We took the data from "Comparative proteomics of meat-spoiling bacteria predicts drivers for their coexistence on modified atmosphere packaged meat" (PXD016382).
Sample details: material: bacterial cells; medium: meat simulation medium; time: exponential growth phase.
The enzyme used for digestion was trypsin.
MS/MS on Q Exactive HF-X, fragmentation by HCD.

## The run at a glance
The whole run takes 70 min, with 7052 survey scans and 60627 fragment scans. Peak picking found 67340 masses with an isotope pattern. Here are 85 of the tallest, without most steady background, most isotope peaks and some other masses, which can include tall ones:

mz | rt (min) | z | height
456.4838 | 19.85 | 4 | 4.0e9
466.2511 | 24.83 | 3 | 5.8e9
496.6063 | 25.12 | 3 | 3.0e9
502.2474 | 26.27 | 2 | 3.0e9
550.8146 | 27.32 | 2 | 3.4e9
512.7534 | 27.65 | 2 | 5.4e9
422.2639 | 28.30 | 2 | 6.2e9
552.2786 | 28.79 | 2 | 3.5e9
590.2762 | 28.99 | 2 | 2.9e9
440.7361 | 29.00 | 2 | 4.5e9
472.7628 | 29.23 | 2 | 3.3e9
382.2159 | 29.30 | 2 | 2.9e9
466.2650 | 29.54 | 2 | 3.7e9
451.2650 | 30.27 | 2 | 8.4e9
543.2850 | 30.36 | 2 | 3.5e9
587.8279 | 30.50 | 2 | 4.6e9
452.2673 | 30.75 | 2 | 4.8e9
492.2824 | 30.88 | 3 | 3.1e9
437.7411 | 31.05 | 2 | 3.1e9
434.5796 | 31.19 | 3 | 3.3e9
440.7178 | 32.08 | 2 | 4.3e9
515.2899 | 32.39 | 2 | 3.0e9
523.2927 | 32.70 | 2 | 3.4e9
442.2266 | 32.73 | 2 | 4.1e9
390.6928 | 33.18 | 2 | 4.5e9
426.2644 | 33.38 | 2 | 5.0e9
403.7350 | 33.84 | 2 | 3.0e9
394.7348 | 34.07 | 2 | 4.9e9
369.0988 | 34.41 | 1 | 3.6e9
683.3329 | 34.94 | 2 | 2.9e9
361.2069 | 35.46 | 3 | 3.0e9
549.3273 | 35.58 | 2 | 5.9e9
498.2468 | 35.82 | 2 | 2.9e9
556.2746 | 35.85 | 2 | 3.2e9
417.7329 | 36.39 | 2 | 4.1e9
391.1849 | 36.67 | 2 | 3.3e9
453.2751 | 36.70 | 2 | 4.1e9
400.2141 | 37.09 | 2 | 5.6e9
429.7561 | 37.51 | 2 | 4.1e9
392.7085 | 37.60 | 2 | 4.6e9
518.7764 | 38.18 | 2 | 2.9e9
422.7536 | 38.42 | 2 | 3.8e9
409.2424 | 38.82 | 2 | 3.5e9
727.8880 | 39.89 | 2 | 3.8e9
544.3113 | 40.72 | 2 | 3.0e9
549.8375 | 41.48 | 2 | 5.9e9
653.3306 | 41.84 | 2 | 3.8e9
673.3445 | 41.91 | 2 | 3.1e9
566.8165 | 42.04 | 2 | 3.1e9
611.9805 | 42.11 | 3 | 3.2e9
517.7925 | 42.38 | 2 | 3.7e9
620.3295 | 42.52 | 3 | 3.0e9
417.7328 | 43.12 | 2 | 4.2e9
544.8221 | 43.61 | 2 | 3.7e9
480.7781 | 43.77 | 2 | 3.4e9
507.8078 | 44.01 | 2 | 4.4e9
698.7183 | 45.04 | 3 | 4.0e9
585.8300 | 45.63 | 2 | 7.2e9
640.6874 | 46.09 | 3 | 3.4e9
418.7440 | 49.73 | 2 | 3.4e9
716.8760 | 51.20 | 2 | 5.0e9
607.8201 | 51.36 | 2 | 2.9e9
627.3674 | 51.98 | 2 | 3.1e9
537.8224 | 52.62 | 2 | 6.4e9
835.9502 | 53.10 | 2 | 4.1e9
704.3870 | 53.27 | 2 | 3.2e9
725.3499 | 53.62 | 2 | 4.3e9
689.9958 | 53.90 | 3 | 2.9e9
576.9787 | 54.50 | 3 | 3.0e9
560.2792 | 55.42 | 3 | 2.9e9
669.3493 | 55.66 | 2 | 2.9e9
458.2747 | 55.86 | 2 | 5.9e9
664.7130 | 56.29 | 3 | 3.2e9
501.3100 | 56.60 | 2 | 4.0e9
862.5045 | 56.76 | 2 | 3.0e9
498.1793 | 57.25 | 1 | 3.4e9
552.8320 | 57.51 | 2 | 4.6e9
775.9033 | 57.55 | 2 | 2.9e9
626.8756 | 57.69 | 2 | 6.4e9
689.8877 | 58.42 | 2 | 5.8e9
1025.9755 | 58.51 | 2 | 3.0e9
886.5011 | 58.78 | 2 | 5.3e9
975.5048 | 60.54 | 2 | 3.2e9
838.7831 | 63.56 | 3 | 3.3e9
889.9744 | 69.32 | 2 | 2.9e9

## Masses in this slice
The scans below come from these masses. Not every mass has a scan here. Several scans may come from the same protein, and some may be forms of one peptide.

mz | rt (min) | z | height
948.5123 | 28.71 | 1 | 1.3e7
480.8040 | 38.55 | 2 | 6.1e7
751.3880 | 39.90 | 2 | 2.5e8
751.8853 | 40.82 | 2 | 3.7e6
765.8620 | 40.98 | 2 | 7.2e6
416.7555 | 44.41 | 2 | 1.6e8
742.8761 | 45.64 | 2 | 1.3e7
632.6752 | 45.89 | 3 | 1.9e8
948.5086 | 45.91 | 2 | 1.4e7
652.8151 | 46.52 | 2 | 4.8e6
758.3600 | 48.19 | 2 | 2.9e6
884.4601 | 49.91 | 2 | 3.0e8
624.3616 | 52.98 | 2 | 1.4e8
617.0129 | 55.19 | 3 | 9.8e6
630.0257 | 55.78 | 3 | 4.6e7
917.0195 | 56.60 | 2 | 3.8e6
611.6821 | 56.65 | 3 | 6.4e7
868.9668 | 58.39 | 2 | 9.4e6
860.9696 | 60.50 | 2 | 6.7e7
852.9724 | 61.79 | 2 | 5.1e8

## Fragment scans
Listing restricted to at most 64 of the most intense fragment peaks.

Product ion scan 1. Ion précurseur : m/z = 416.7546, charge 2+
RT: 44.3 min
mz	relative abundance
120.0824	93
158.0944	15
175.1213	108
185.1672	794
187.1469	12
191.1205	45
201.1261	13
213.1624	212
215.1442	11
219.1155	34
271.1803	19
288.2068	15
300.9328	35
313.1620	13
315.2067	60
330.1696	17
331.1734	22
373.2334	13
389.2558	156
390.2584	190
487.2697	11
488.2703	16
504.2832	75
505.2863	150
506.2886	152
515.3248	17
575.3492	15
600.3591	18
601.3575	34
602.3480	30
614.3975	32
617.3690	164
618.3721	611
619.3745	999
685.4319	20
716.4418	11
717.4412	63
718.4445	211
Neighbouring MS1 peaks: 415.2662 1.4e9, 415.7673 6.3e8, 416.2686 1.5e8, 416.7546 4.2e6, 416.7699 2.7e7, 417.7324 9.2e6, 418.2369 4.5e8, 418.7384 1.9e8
First choice: FAVSLPAK, very likely
What each peak is: {"120.0824": "Imm-F", "191.1205": "a2", "201.1261": "y2-NH3", "219.1155": "b2", "315.2067": "y3", "515.3248": "y5", "614.3975": "y6", "685.4319": "y7"}

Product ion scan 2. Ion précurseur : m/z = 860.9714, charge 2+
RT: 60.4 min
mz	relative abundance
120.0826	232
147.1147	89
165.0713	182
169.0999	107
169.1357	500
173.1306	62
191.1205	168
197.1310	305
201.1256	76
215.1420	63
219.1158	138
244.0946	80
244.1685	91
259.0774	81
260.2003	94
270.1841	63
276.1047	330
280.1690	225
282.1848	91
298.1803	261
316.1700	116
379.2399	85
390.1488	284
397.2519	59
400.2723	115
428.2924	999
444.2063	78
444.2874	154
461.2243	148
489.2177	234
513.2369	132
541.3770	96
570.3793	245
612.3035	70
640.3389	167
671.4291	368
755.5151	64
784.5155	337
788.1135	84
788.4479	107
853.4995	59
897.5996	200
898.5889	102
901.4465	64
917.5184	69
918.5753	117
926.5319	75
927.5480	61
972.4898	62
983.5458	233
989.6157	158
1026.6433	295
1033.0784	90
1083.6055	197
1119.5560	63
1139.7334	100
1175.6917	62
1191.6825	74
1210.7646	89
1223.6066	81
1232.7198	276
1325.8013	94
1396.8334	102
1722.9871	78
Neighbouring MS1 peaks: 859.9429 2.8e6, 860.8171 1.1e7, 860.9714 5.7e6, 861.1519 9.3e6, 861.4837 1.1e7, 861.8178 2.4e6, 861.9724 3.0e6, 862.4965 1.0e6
First choice: M[+15.9949]QNVGWAYTLIPAIK, near certain
What each peak is: {"147.1147": "y1", "259.0774": "b2-NH3", "260.2003": "y2", "276.1047": "b2", "282.1848": "internal IPA", "390.1488": "b3", "428.2924": "y4", "461.2243": "a4", "489.2177": "b4", "541.3770": "y5", "755.5151": "y7", "918.5753": "y8", "989.6157": "y9", "1175.6917": "y10", "1232.7198": "y11"}

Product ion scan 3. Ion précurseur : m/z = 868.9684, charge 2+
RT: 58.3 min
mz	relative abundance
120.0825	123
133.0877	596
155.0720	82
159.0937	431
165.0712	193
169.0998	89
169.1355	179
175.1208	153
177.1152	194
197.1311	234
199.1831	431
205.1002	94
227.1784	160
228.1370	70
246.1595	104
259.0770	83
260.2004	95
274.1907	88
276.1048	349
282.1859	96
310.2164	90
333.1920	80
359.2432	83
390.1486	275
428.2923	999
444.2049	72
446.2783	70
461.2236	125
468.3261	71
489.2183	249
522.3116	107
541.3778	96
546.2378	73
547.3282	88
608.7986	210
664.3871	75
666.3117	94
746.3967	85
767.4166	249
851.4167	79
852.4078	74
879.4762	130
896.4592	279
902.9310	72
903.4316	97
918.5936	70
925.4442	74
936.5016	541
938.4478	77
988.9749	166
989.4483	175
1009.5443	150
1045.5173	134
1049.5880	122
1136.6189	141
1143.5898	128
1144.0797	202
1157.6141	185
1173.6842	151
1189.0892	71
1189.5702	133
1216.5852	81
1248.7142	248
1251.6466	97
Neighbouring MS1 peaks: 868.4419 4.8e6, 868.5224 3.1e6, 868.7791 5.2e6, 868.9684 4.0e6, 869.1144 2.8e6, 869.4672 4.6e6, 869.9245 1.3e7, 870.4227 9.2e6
Against scan 2, the neutral mass is about 15.99 Da heavier. The peaks in common include scan 2's b2, b3, b4, y2, y4 and y5. Shifted by that mass: scan 2's y11 to 1248.7142.
First choice: M[+15.9949]QNVGW[+15.9949]AYTLIPAIK, likely
What each peak is: {"159.0937": "Imm-W", "259.0770": "b2-NH3", "260.2004": "y2", "276.1048": "b2", "282.1859": "internal IPA", "390.1486": "b3", "428.2923": "y4", "461.2236": "a4", "489.2183": "b4", "541.3778": "y5", "546.2378": "b5", "1173.6842": "y10-H2O", "1248.7142": "y11"}

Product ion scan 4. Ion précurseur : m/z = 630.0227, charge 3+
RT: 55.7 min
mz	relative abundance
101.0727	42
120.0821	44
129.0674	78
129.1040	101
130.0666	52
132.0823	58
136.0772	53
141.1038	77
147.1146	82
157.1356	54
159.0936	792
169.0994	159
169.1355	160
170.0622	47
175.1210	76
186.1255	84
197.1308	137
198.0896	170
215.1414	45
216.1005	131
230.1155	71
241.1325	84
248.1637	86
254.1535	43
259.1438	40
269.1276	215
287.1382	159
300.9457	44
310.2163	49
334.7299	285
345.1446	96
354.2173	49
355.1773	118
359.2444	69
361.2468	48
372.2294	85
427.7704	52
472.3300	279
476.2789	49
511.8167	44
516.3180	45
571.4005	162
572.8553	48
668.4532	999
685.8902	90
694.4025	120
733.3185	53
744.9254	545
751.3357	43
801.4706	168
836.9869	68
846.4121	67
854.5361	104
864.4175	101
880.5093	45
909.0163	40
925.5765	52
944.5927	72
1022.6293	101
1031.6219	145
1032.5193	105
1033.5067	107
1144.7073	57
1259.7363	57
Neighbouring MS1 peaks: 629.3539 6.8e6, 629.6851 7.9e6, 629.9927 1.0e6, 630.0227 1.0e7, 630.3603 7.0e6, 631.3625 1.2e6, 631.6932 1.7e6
First choice: AGSAITQDLSGGLLKDITK, very likely
What each peak is: {"101.0727": "a2", "129.0674": "b2", "129.1040": "y1-H2O", "147.1146": "y1", "198.0896": "b3-H2O", "216.1005": "b3", "248.1637": "y2", "259.1438": "a4", "269.1276": "b4-H2O", "287.1382": "b4", "345.1446": "internal TQD", "361.2468": "y3", "476.2789": "y4", "516.3180": "y10++", "572.8553": "y11++", "685.8902": "y13-NH3++", "694.4025": "y13++", "744.9254": "y14++", "801.4706": "y15++", "836.9869": "y16++", "880.5093": "y17++", "909.0163": "y18++", "944.5927": "y9", "1031.6219": "y10", "1144.7073": "y11", "1259.7363": "y12"}

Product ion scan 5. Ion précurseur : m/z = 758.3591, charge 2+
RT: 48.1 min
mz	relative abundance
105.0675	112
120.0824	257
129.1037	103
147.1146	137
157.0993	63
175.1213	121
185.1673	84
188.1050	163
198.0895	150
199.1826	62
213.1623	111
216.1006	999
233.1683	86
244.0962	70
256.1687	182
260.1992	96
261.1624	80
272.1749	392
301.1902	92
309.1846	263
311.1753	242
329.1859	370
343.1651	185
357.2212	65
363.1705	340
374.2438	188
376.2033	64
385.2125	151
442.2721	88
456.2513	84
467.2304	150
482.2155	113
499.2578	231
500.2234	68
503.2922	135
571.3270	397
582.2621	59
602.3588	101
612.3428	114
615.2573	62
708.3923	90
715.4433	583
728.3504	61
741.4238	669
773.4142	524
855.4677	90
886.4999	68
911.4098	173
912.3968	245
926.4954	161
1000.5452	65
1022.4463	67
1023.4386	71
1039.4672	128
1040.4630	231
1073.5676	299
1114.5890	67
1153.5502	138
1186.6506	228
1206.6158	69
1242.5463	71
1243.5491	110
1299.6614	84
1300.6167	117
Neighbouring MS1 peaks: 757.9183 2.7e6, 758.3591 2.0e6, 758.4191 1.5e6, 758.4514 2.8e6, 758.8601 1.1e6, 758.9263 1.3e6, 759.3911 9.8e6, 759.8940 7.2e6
First choice: SQFLQGSWN[+0.9840]YER, near certain
What each peak is: {"120.0824": "Imm-F", "175.1213": "y1", "188.1050": "a2", "198.0895": "b2-H2O", "216.1006": "b2", "363.1705": "b3", "467.2304": "y3", "582.2621": "y4", "912.3968": "y7", "1022.4463": "y8-H2O", "1023.4386": "y8-NH3", "1040.4630": "y8", "1153.5502": "y9", "1300.6167": "y10"}

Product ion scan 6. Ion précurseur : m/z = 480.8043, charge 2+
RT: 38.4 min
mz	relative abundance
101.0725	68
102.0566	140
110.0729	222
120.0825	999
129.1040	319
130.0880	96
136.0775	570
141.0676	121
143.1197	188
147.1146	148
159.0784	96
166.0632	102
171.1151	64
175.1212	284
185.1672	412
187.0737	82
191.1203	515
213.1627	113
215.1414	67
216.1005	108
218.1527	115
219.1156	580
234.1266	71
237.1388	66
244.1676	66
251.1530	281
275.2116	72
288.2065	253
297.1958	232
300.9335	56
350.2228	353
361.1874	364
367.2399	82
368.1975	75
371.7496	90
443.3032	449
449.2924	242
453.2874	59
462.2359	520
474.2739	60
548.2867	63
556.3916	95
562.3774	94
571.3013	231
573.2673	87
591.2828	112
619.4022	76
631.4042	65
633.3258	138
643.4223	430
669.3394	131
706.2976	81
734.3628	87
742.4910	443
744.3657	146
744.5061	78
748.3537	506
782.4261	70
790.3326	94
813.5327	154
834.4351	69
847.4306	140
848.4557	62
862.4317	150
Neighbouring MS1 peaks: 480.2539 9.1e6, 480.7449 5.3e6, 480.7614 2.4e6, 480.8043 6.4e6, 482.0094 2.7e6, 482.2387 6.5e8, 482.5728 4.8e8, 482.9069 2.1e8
Compared with scan 1, this peptide measures about 128.10 Da heavier. Recurring here: scan 1's b2. Shifted by that mass: that scan's y3 to 443.3032 (y4 here), y5 to 643.4223 (y6 here), y6 to 742.4910 (y7 here), y7 to 813.5327 (y8 here).
First choice: FAVSLPAKK, near certain
What each peak is: {"120.0825": "Imm-F", "129.1040": "y1-H2O", "130.0880": "y1-NH3", "147.1146": "y1", "191.1203": "a2", "219.1156": "b2", "275.2116": "y2", "297.1958": "internal PAK", "371.7496": "y7++", "443.3032": "y4", "556.3916": "y5", "643.4223": "y6", "742.4910": "y7", "813.5327": "y8"}

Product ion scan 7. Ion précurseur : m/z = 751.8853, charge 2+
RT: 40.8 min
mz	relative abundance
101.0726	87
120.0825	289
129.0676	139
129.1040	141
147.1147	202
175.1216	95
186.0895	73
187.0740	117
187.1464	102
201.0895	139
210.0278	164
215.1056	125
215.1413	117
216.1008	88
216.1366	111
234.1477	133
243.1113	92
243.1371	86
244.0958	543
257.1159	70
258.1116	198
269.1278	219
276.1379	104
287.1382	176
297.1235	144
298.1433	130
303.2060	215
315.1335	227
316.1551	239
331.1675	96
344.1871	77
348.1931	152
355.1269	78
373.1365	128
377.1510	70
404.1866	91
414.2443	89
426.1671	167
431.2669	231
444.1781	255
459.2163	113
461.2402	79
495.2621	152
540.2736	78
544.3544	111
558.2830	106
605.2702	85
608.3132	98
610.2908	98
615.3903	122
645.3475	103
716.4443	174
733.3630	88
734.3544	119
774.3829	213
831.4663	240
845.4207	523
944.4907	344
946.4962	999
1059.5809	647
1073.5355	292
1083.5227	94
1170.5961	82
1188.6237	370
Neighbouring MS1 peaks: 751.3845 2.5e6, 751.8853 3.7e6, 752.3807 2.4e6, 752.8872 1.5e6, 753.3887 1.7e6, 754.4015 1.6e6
First choice: AN[+0.9840]GAEIDDTAIQGVK, very likely
What each peak is: {"101.0726": "Imm-Q", "129.0676": "internal GA", "129.1040": "y1-H2O", "147.1147": "y1", "186.0895": "internal QG", "187.0740": "b2", "201.0895": "internal AE", "215.1413": "internal EI-CO", "216.1008": "a3", "243.1371": "internal EI", "244.0958": "b3", "258.1116": "internal GAE", "287.1382": "a4", "297.1235": "b4-H2O", "303.2060": "y3", "315.1335": "b4", "414.2443": "y4-NH3", "426.1671": "b5-H2O", "431.2669": "y4", "444.1781": "b5", "544.3544": "y5", "615.3903": "y6", "716.4443": "y7", "831.4663": "y8", "946.4962": "y9", "1059.5809": "y10", "1188.6237": "y11"}

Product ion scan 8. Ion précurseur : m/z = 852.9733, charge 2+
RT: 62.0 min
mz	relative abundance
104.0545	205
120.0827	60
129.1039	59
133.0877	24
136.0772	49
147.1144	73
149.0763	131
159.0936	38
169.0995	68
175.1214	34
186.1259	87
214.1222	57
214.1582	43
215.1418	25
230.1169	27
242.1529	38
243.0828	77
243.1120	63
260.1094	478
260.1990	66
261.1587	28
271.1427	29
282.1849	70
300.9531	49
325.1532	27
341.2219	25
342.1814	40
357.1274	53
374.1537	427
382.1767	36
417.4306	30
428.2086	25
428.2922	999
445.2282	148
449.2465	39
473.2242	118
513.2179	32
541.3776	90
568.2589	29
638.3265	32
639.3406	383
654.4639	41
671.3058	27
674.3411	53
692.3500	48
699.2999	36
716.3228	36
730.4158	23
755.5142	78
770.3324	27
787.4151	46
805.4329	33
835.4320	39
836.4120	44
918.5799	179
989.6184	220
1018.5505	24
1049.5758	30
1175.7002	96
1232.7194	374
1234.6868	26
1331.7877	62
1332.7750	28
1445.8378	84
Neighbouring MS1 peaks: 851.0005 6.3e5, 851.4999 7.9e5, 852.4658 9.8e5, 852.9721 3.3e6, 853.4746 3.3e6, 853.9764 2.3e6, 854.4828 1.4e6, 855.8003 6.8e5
Relative to scan 2, this peptide measures about 16.00 Da lighter. Shared peaks include that scan's y2, y4, y5, y7, y8, y9, y10 and y11. Shifted by that mass: that scan's b2 to 260.1094, b3 to 374.1537, b4 to 473.2242.
First choice: MQNVGWAYTLIPAIK, near certain
What each peak is: {"104.0545": "Imm-M", "129.1039": "y1-H2O", "136.0772": "Imm-Y", "147.1144": "y1", "159.0936": "Imm-W", "169.0995": "internal PA", "186.1259": "internal NV-CO", "214.1222": "internal NV", "215.1418": "internal TL", "243.0828": "b2-NH3", "243.1120": "internal QN", "260.1094": "b2", "260.1990": "y2", "271.1427": "internal NVG", "282.1849": "internal IPA", "342.1814": "internal QNV", "357.1274": "b3-NH3", "374.1537": "b3", "428.2922": "y4", "445.2282": "a4", "449.2465": "internal AYTL", "473.2242": "b4", "513.2179": "b5-NH3", "541.3776": "y5", "654.4639": "y6", "699.2999": "b6-NH3", "716.3228": "b6", "755.5142": "y7", "770.3324": "b7-NH3", "918.5799": "y8", "989.6184": "y9", "1175.7002": "y10", "1232.7194": "y11", "1331.7877": "y12", "1445.8378": "y13"}

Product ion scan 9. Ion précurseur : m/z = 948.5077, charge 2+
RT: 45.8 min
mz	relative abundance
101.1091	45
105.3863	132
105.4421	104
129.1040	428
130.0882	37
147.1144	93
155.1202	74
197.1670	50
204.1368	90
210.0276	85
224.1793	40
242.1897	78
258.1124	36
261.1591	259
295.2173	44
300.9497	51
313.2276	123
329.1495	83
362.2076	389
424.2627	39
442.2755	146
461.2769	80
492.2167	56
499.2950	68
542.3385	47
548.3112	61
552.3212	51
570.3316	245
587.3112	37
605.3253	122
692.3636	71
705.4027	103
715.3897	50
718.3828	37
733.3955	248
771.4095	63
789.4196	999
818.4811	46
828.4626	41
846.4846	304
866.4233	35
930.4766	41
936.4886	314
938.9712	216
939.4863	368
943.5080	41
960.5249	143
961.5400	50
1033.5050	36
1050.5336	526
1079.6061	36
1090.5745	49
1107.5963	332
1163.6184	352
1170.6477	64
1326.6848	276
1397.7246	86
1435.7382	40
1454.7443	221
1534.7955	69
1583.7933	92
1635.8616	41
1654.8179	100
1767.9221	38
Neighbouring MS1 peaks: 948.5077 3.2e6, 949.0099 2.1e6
First choice: KLAEGAYINFPSGSVTGGK, near certain
What each peak is: {"101.1091": "a1", "129.1040": "y1-H2O", "130.0882": "y1-NH3", "147.1144": "y1", "204.1368": "y2", "224.1793": "b2-H2O", "242.1897": "b2", "258.1124": "internal AEG", "261.1591": "y3", "295.2173": "b3-H2O", "313.2276": "b3", "329.1495": "internal AEGA", "362.2076": "y4", "424.2627": "b4-H2O", "442.2755": "b4", "461.2769": "y5", "499.2950": "b5", "542.3385": "a6", "548.3112": "y6", "552.3212": "b6-H2O", "570.3316": "b6", "692.3636": "y8", "705.4027": "a7", "715.3897": "b7-H2O", "733.3955": "b7", "771.4095": "y9-H2O", "789.4196": "y9", "818.4811": "a8", "846.4846": "b8", "936.4886": "y10", "943.5080": "b9-NH3", "960.5249": "b9", "1033.5050": "y11-NH3", "1050.5336": "y11", "1079.6061": "a10", "1090.5745": "b10-NH3", "1107.5963": "b10", "1163.6184": "y12", "1326.6848": "y13", "1397.7246": "y14", "1435.7382": "b14", "1454.7443": "y15", "1534.7955": "b15", "1583.7933": "y16", "1635.8616": "b16", "1654.8179": "y17", "1767.9221": "y18"}

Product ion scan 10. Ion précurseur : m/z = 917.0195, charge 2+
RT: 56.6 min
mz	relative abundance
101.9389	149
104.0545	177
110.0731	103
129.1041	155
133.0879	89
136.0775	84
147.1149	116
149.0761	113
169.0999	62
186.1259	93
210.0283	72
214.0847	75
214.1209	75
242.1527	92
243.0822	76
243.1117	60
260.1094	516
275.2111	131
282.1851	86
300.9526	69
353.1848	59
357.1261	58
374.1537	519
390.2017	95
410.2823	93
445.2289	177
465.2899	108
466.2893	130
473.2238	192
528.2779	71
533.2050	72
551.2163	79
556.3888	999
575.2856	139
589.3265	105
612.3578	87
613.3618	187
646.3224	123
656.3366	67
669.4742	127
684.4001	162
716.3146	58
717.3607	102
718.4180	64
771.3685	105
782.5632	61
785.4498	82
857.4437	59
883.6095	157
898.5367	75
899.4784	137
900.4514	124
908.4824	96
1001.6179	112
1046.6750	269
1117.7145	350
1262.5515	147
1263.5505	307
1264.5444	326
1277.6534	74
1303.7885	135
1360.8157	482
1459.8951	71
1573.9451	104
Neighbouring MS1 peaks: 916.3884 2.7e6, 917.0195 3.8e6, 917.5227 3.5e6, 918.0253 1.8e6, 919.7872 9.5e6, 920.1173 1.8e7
Against scan 8, the neutral mass is about 128.09 Da heavier. Recurring here: scan 8's b2, b3, b4 and y1. Moved by the same mass: scan 8's y4 to 556.3888 (y5 here), y5 to 669.4742 (y6 here), y6 to 782.5632 (y7 here), y7 to 883.6095 (y8 here), y8 to 1046.6750 (y9 here).
First choice: MQNVGWAYTLIPAIKK, near certain
What each peak is: {"104.0545": "Imm-M", "129.1041": "y1-H2O", "136.0775": "Imm-Y", "147.1149": "y1", "169.0999": "internal PA", "186.1259": "internal NV-CO", "214.1209": "internal NV", "243.0822": "b2-NH3", "243.1117": "internal QN", "260.1094": "b2", "275.2111": "y2", "282.1851": "internal IPA", "357.1261": "b3-NH3", "374.1537": "b3", "410.2823": "internal PAIK", "445.2289": "a4", "473.2238": "b4", "556.3888": "y5", "669.4742": "y6", "782.5632": "y7", "883.6095": "y8", "1046.6750": "y9", "1117.7145": "y10", "1277.6534": "b11", "1303.7885": "y11", "1360.8157": "y12", "1459.8951": "y13"}

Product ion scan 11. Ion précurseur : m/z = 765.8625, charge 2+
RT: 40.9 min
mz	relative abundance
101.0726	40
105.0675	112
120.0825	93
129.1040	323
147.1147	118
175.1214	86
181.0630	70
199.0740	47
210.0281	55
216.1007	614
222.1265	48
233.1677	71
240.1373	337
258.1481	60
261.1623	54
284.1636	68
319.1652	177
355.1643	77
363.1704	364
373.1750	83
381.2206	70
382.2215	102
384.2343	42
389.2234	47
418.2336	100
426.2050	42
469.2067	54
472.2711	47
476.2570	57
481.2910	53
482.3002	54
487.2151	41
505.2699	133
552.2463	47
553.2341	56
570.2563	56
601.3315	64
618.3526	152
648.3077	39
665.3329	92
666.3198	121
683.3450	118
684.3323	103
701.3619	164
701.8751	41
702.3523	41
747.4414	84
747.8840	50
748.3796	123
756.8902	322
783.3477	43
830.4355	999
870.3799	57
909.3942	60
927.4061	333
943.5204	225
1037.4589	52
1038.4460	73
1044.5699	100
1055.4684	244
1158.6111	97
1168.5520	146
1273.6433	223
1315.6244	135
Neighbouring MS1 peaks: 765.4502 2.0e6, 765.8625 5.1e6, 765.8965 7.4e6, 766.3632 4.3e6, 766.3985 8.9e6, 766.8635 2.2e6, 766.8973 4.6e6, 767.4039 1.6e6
Compared with scan 5, the neutral mass is about 15.01 Da heavier. Shared peaks include scan 5's b2, b3 and y1. Moved by the same mass: scan 5's y7 to 927.4061, y8 to 1055.4684, y9 to 1168.5520, y10 to 1315.6244.
First choice: SQFLQGSW[+15.9949]NYER, likely
What each peak is: {"101.0726": "Imm-Q", "120.0825": "Imm-F", "175.1214": "y1", "199.0740": "b2-NH3", "216.1007": "b2", "363.1704": "b3", "389.2234": "internal QFL", "476.2570": "b4", "783.3477": "y5", "870.3799": "y6", "909.3942": "y7-H2O", "927.4061": "y7", "1037.4589": "y8-H2O", "1038.4460": "y8-NH3", "1055.4684": "y8", "1168.5520": "y9", "1315.6244": "y10"}

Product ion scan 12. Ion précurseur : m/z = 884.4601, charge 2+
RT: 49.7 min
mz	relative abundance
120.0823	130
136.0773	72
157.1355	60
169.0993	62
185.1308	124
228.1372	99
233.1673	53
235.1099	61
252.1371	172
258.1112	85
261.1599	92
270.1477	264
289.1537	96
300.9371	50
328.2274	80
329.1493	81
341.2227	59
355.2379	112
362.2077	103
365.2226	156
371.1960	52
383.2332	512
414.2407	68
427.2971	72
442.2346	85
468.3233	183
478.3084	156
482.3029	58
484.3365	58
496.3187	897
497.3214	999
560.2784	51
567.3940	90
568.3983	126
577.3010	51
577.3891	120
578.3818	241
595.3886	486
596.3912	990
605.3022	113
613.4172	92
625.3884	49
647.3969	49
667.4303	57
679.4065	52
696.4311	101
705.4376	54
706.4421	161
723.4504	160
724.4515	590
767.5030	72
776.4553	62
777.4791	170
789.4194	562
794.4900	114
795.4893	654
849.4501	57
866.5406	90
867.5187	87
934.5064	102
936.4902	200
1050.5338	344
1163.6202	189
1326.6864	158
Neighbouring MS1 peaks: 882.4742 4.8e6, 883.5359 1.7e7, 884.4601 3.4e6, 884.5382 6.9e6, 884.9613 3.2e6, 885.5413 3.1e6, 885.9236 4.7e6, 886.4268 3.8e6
Compared with scan 9, this peptide measures about 128.10 Da lighter. Recurring here: scan 9's y3, y4, y9, y10, y11, y12 and y13. Moved by the same mass: that scan's b3 to 185.1308 (b2 here), b5 to 371.1960 (b4 here), b6 to 442.2346 (b5 here), b7 to 605.3022 (b6 here).
First choice: LAEGAYINFPSGSVTGGK, near certain
What each peak is: {"120.0823": "Imm-F", "136.0773": "Imm-Y", "157.1355": "a2", "185.1308": "b2", "261.1599": "y3", "362.2077": "y4", "371.1960": "b4", "414.2407": "a5", "442.2346": "b5", "577.3010": "a6", "605.3022": "b6", "789.4194": "y9", "936.4902": "y10", "1050.5338": "y11", "1163.6202": "y12", "1326.6864": "y13"}

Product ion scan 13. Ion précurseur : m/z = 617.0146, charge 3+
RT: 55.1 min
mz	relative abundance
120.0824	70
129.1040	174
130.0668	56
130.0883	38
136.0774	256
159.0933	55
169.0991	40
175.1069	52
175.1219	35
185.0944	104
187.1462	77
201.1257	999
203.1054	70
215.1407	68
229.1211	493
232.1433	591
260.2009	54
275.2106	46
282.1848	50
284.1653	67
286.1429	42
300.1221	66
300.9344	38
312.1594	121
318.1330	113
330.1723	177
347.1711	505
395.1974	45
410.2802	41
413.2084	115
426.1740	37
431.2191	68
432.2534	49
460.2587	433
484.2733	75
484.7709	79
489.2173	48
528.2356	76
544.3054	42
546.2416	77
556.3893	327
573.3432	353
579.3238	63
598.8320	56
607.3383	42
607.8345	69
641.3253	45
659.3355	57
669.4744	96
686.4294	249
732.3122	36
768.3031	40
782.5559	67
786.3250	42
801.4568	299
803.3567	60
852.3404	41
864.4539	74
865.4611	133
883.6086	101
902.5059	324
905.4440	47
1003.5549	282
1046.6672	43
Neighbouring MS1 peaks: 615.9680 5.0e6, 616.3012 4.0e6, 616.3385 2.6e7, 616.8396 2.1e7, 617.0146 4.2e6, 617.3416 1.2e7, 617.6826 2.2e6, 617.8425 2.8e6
Compared with scan 10, this peptide measures about 16.00 Da heavier. Recurring here: scan 10's y2, y5, y6, y7, y8 and y9. Moved by the same mass: scan 10's b4 to 489.2173.
First choice: M[+15.9949]QNVGWAYTLIPAIKK, near certain
What each peak is: {"129.1040": "y1-H2O", "130.0883": "y1-NH3", "136.0774": "Imm-Y", "159.0933": "Imm-W", "275.2106": "y2", "489.2173": "b4", "528.2356": "b5-H2O", "546.2416": "b5", "556.3893": "y5", "669.4744": "y6", "732.3122": "b6", "782.5559": "y7", "786.3250": "b7-NH3", "803.3567": "b7", "883.6086": "y8", "1046.6672": "y9"}

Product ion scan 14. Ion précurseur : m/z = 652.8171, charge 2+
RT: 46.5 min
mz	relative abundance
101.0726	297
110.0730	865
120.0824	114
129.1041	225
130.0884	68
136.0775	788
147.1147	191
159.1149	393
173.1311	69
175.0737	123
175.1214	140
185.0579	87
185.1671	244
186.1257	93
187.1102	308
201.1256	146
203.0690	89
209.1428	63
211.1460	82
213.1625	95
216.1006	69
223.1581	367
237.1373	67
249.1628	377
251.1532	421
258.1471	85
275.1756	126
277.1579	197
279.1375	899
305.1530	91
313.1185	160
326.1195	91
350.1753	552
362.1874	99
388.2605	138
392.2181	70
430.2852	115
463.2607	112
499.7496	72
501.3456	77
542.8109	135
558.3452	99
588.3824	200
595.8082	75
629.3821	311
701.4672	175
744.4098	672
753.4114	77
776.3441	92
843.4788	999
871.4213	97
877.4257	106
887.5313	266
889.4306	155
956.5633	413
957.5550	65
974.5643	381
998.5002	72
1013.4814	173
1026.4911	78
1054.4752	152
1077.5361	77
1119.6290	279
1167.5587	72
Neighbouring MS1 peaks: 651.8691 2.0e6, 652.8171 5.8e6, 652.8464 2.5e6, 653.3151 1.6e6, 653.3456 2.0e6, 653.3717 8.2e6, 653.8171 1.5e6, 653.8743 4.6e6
First choice: HLEFFNTHPY, toss-up
What each peak is: {"110.0730": "Imm-H", "120.0824": "Imm-F", "136.0775": "Imm-Y", "223.1581": "a2", "251.1532": "b2", "279.1375": "y2", "362.1874": "b3-H2O", "871.4213": "b7-H2O", "889.4306": "b7", "998.5002": "a8", "1026.4911": "b8", "1054.4752": "y8", "1167.5587": "y9"}

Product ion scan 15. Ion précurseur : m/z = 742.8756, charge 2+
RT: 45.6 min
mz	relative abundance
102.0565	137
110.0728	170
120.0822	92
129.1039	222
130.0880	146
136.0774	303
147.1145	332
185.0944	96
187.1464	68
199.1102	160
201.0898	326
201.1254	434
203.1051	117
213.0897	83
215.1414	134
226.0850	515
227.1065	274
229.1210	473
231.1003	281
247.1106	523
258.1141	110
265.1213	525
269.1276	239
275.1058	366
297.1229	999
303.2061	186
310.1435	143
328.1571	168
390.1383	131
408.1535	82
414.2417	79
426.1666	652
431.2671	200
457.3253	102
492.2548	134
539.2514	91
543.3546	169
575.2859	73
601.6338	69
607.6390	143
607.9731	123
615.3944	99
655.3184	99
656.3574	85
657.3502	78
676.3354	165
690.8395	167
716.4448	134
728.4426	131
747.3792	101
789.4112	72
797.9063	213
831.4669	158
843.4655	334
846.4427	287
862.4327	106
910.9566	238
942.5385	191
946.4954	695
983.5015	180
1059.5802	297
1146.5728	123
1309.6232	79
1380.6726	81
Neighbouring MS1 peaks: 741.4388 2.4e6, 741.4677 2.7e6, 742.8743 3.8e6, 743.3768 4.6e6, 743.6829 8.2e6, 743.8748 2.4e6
Against scan 7, this peptide measures about 18.02 Da lighter. Recurring here: scan 7's y1, y3, y4, y6, y7, y8, y9 and y10. Shifted by that mass: scan 7's b4 to 297.1229, b5 to 426.1666.
First choice: AN[-17.0265]GAEIDDTAIQGVK, likely
What each peak is: {"102.0565": "Imm-E", "129.1039": "y1-H2O", "130.0880": "y1-NH3", "147.1145": "y1", "226.0850": "b3", "269.1276": "a4", "297.1229": "b4", "303.2061": "y3", "408.1535": "b5-H2O", "414.2417": "y4-NH3", "426.1666": "b5", "431.2671": "y4", "539.2514": "b6", "615.3944": "y6", "716.4448": "y7", "831.4669": "y8", "946.4954": "y9", "1059.5802": "y10"}

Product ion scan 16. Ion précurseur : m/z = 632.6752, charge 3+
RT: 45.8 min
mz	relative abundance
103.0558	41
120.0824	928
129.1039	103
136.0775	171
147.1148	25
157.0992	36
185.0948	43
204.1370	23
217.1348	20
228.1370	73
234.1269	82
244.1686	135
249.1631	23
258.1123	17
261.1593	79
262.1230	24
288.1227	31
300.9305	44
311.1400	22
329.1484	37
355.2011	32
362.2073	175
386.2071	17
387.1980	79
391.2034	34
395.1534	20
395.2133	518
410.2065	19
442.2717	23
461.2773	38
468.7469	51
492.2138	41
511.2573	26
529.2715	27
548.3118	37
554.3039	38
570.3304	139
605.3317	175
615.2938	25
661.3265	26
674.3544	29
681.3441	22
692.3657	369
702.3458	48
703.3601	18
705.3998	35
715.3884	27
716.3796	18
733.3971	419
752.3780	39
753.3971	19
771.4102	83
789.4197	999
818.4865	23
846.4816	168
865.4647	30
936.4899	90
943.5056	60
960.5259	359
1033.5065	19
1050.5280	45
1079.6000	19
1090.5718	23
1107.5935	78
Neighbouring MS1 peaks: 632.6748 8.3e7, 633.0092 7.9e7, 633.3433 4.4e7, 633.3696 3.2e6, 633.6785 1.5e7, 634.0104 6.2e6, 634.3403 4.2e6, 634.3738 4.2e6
The same neutral mass as scan 9, in a different charge state and at about the same time. Shared peaks include that scan's y3, y4, y5, y6, y8, y9, y10 and y11.
First choice: KLAEGAYINFPSGSVTGGK, near certain
What each peak is: {"120.0824": "Imm-F", "129.1039": "y1-H2O", "136.0775": "Imm-Y", "147.1148": "y1", "157.0992": "internal PS-CO", "185.0948": "internal PS", "204.1370": "y2", "228.1370": "internal IN", "234.1269": "internal NF-CO", "258.1123": "internal AEG", "261.1593": "y3", "262.1230": "internal NF", "329.1484": "internal AEGA", "362.2073": "y4", "386.2071": "y9-H2O++", "391.2034": "internal YIN", "395.2133": "y9++", "442.2717": "b4", "461.2773": "y5", "468.7469": "y10++", "529.2715": "internal PSGSVT", "548.3118": "y6", "554.3039": "b10++", "570.3304": "b6", "605.3317": "y7", "674.3544": "y8-H2O", "692.3657": "y8", "705.3998": "a7", "715.3884": "b7-H2O", "733.3971": "b7", "771.4102": "y9-H2O", "789.4197": "y9", "818.4865": "a8", "846.4816": "b8", "936.4899": "y10", "943.5056": "b9-NH3", "960.5259": "b9", "1033.5065": "y11-NH3", "1050.5280": "y11", "1079.6000": "a10", "1090.5718": "b10-NH3", "1107.5935": "b10"}
Probably mixed in: SEALLASTGFNR (2+), giving b3 288.1227, y6 681.3441, y7 752.3780, y8 865.4647

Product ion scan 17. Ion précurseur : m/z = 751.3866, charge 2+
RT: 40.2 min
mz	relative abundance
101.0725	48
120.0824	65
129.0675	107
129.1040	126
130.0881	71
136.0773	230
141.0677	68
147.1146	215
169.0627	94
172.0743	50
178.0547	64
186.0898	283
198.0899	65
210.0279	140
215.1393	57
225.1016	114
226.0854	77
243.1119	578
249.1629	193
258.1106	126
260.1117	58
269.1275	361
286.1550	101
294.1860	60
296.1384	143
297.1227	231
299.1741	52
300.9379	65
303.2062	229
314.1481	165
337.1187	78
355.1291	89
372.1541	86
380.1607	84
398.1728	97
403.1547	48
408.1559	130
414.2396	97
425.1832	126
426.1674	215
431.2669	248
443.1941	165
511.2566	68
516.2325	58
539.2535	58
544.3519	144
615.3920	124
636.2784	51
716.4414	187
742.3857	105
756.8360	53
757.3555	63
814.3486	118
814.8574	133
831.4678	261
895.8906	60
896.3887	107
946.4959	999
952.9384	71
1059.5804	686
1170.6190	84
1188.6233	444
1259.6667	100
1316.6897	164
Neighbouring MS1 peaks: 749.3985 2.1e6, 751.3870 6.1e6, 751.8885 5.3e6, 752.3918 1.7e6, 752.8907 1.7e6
Compared with scan 7, the neutral mass is about 1.00 Da lighter. Recurring here: scan 7's y4, y5, y6, y7, y8, y9, y10 and y11.
First choice: ANGAEIDDTAIQGVK, near certain
What each peak is: {"101.0725": "Imm-Q", "129.0675": "internal GA", "129.1040": "y1-H2O", "130.0881": "y1-NH3", "147.1146": "y1", "169.0627": "b2-NH3", "172.0743": "internal NG", "186.0898": "b2", "225.1016": "b3-H2O", "226.0854": "b3-NH3", "243.1119": "b3", "258.1106": "internal GAE", "286.1550": "a4", "296.1384": "b4-H2O", "297.1227": "b4-NH3", "299.1741": "internal IQG", "303.2062": "y3", "314.1481": "b4", "372.1541": "internal NGAE", "414.2396": "y4-NH3", "425.1832": "b5-H2O", "426.1674": "b5-NH3", "431.2669": "y4", "443.1941": "b5", "539.2535": "b6-NH3", "544.3519": "y5", "615.3920": "y6", "716.4414": "y7", "742.3857": "p-H2O++", "831.4678": "y8", "946.4959": "y9", "1059.5804": "y10", "1170.6190": "y11-H2O", "1188.6233": "y11", "1259.6667": "y12", "1316.6897": "y13"}

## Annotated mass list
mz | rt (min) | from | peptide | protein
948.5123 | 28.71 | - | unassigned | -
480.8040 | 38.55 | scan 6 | FAVSLPAKK | PTS mannose/fructose/sorbose transporter family subunit IID (A0AB35G1J2)
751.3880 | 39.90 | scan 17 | ANGAEIDDTAIQGVK | PTS mannose/fructose/sorbose transporter family subunit IID (A0AB35G1J2)
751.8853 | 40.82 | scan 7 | AN[+0.9840]GAEIDDTAIQGVK | PTS mannose/fructose/sorbose transporter family subunit IID (A0AB35G1J2)
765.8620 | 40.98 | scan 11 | SQFLQGSW[+15.9949]NYER (uncertain) | PTS mannose/fructose/sorbose transporter family subunit IID (A0AB35G1J2), if the peptide is right
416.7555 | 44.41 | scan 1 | FAVSLPAK | PTS mannose/fructose/sorbose transporter family subunit IID (A0AB35G1J2)
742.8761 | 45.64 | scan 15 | AN[-17.0265]GAEIDDTAIQGVK (uncertain) | PTS mannose/fructose/sorbose transporter family subunit IID (A0AB35G1J2), if the peptide is right
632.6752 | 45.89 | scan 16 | KLAEGAYINFPSGSVTGGK | PTS mannose/fructose/sorbose transporter family subunit IID (A0AB35G1J2)
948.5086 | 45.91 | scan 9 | KLAEGAYINFPSGSVTGGK | PTS mannose/fructose/sorbose transporter family subunit IID (A0AB35G1J2)
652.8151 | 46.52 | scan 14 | HLEFFNTHPY (uncertain) | PTS mannose/fructose/sorbose transporter family subunit IID (A0AB35G1J2), if the peptide is right
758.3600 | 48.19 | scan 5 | SQFLQGSWN[+0.9840]YER | PTS mannose/fructose/sorbose transporter family subunit IID (A0AB35G1J2)
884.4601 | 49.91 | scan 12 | LAEGAYINFPSGSVTGGK | PTS mannose/fructose/sorbose transporter family subunit IID (A0AB35G1J2)
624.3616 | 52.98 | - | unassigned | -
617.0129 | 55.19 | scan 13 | M[+15.9949]QNVGWAYTLIPAIKK | PTS mannose/fructose/sorbose transporter family subunit IID (A0AB35G1J2)
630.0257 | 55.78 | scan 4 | AGSAITQDLSGGLLKDITK | PTS mannose/fructose/sorbose transporter family subunit IID (A0AB35G1J2)
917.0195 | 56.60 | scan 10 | MQNVGWAYTLIPAIKK | PTS mannose/fructose/sorbose transporter family subunit IID (A0AB35G1J2)
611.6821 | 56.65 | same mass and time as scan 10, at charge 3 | MQNVGWAYTLIPAIKK | PTS mannose/fructose/sorbose transporter family subunit IID (A0AB35G1J2)
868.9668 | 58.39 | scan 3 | M[+15.9949]QNVGW[+15.9949]AYTLIPAIK (uncertain) | PTS mannose/fructose/sorbose transporter family subunit IID (A0AB35G1J2), if the peptide is right
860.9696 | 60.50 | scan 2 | M[+15.9949]QNVGWAYTLIPAIK | PTS mannose/fructose/sorbose transporter family subunit IID (A0AB35G1J2)
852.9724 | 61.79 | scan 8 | MQNVGWAYTLIPAIK | PTS mannose/fructose/sorbose transporter family subunit IID (A0AB35G1J2)

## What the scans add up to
- Scans 1, 2, 4, 5, 6, 7, 8, 9, 10, 12, 13, 16 and 17: 9 peptides of PTS mannose/fructose/sorbose transporter family subunit IID (KII88_09050, A0AB35G1J2). These scans cover residues 19-46, 87-101, 165-183 and 205-231 of its 303 residues. Scans 3, 11, 14 and 15 may belong here too.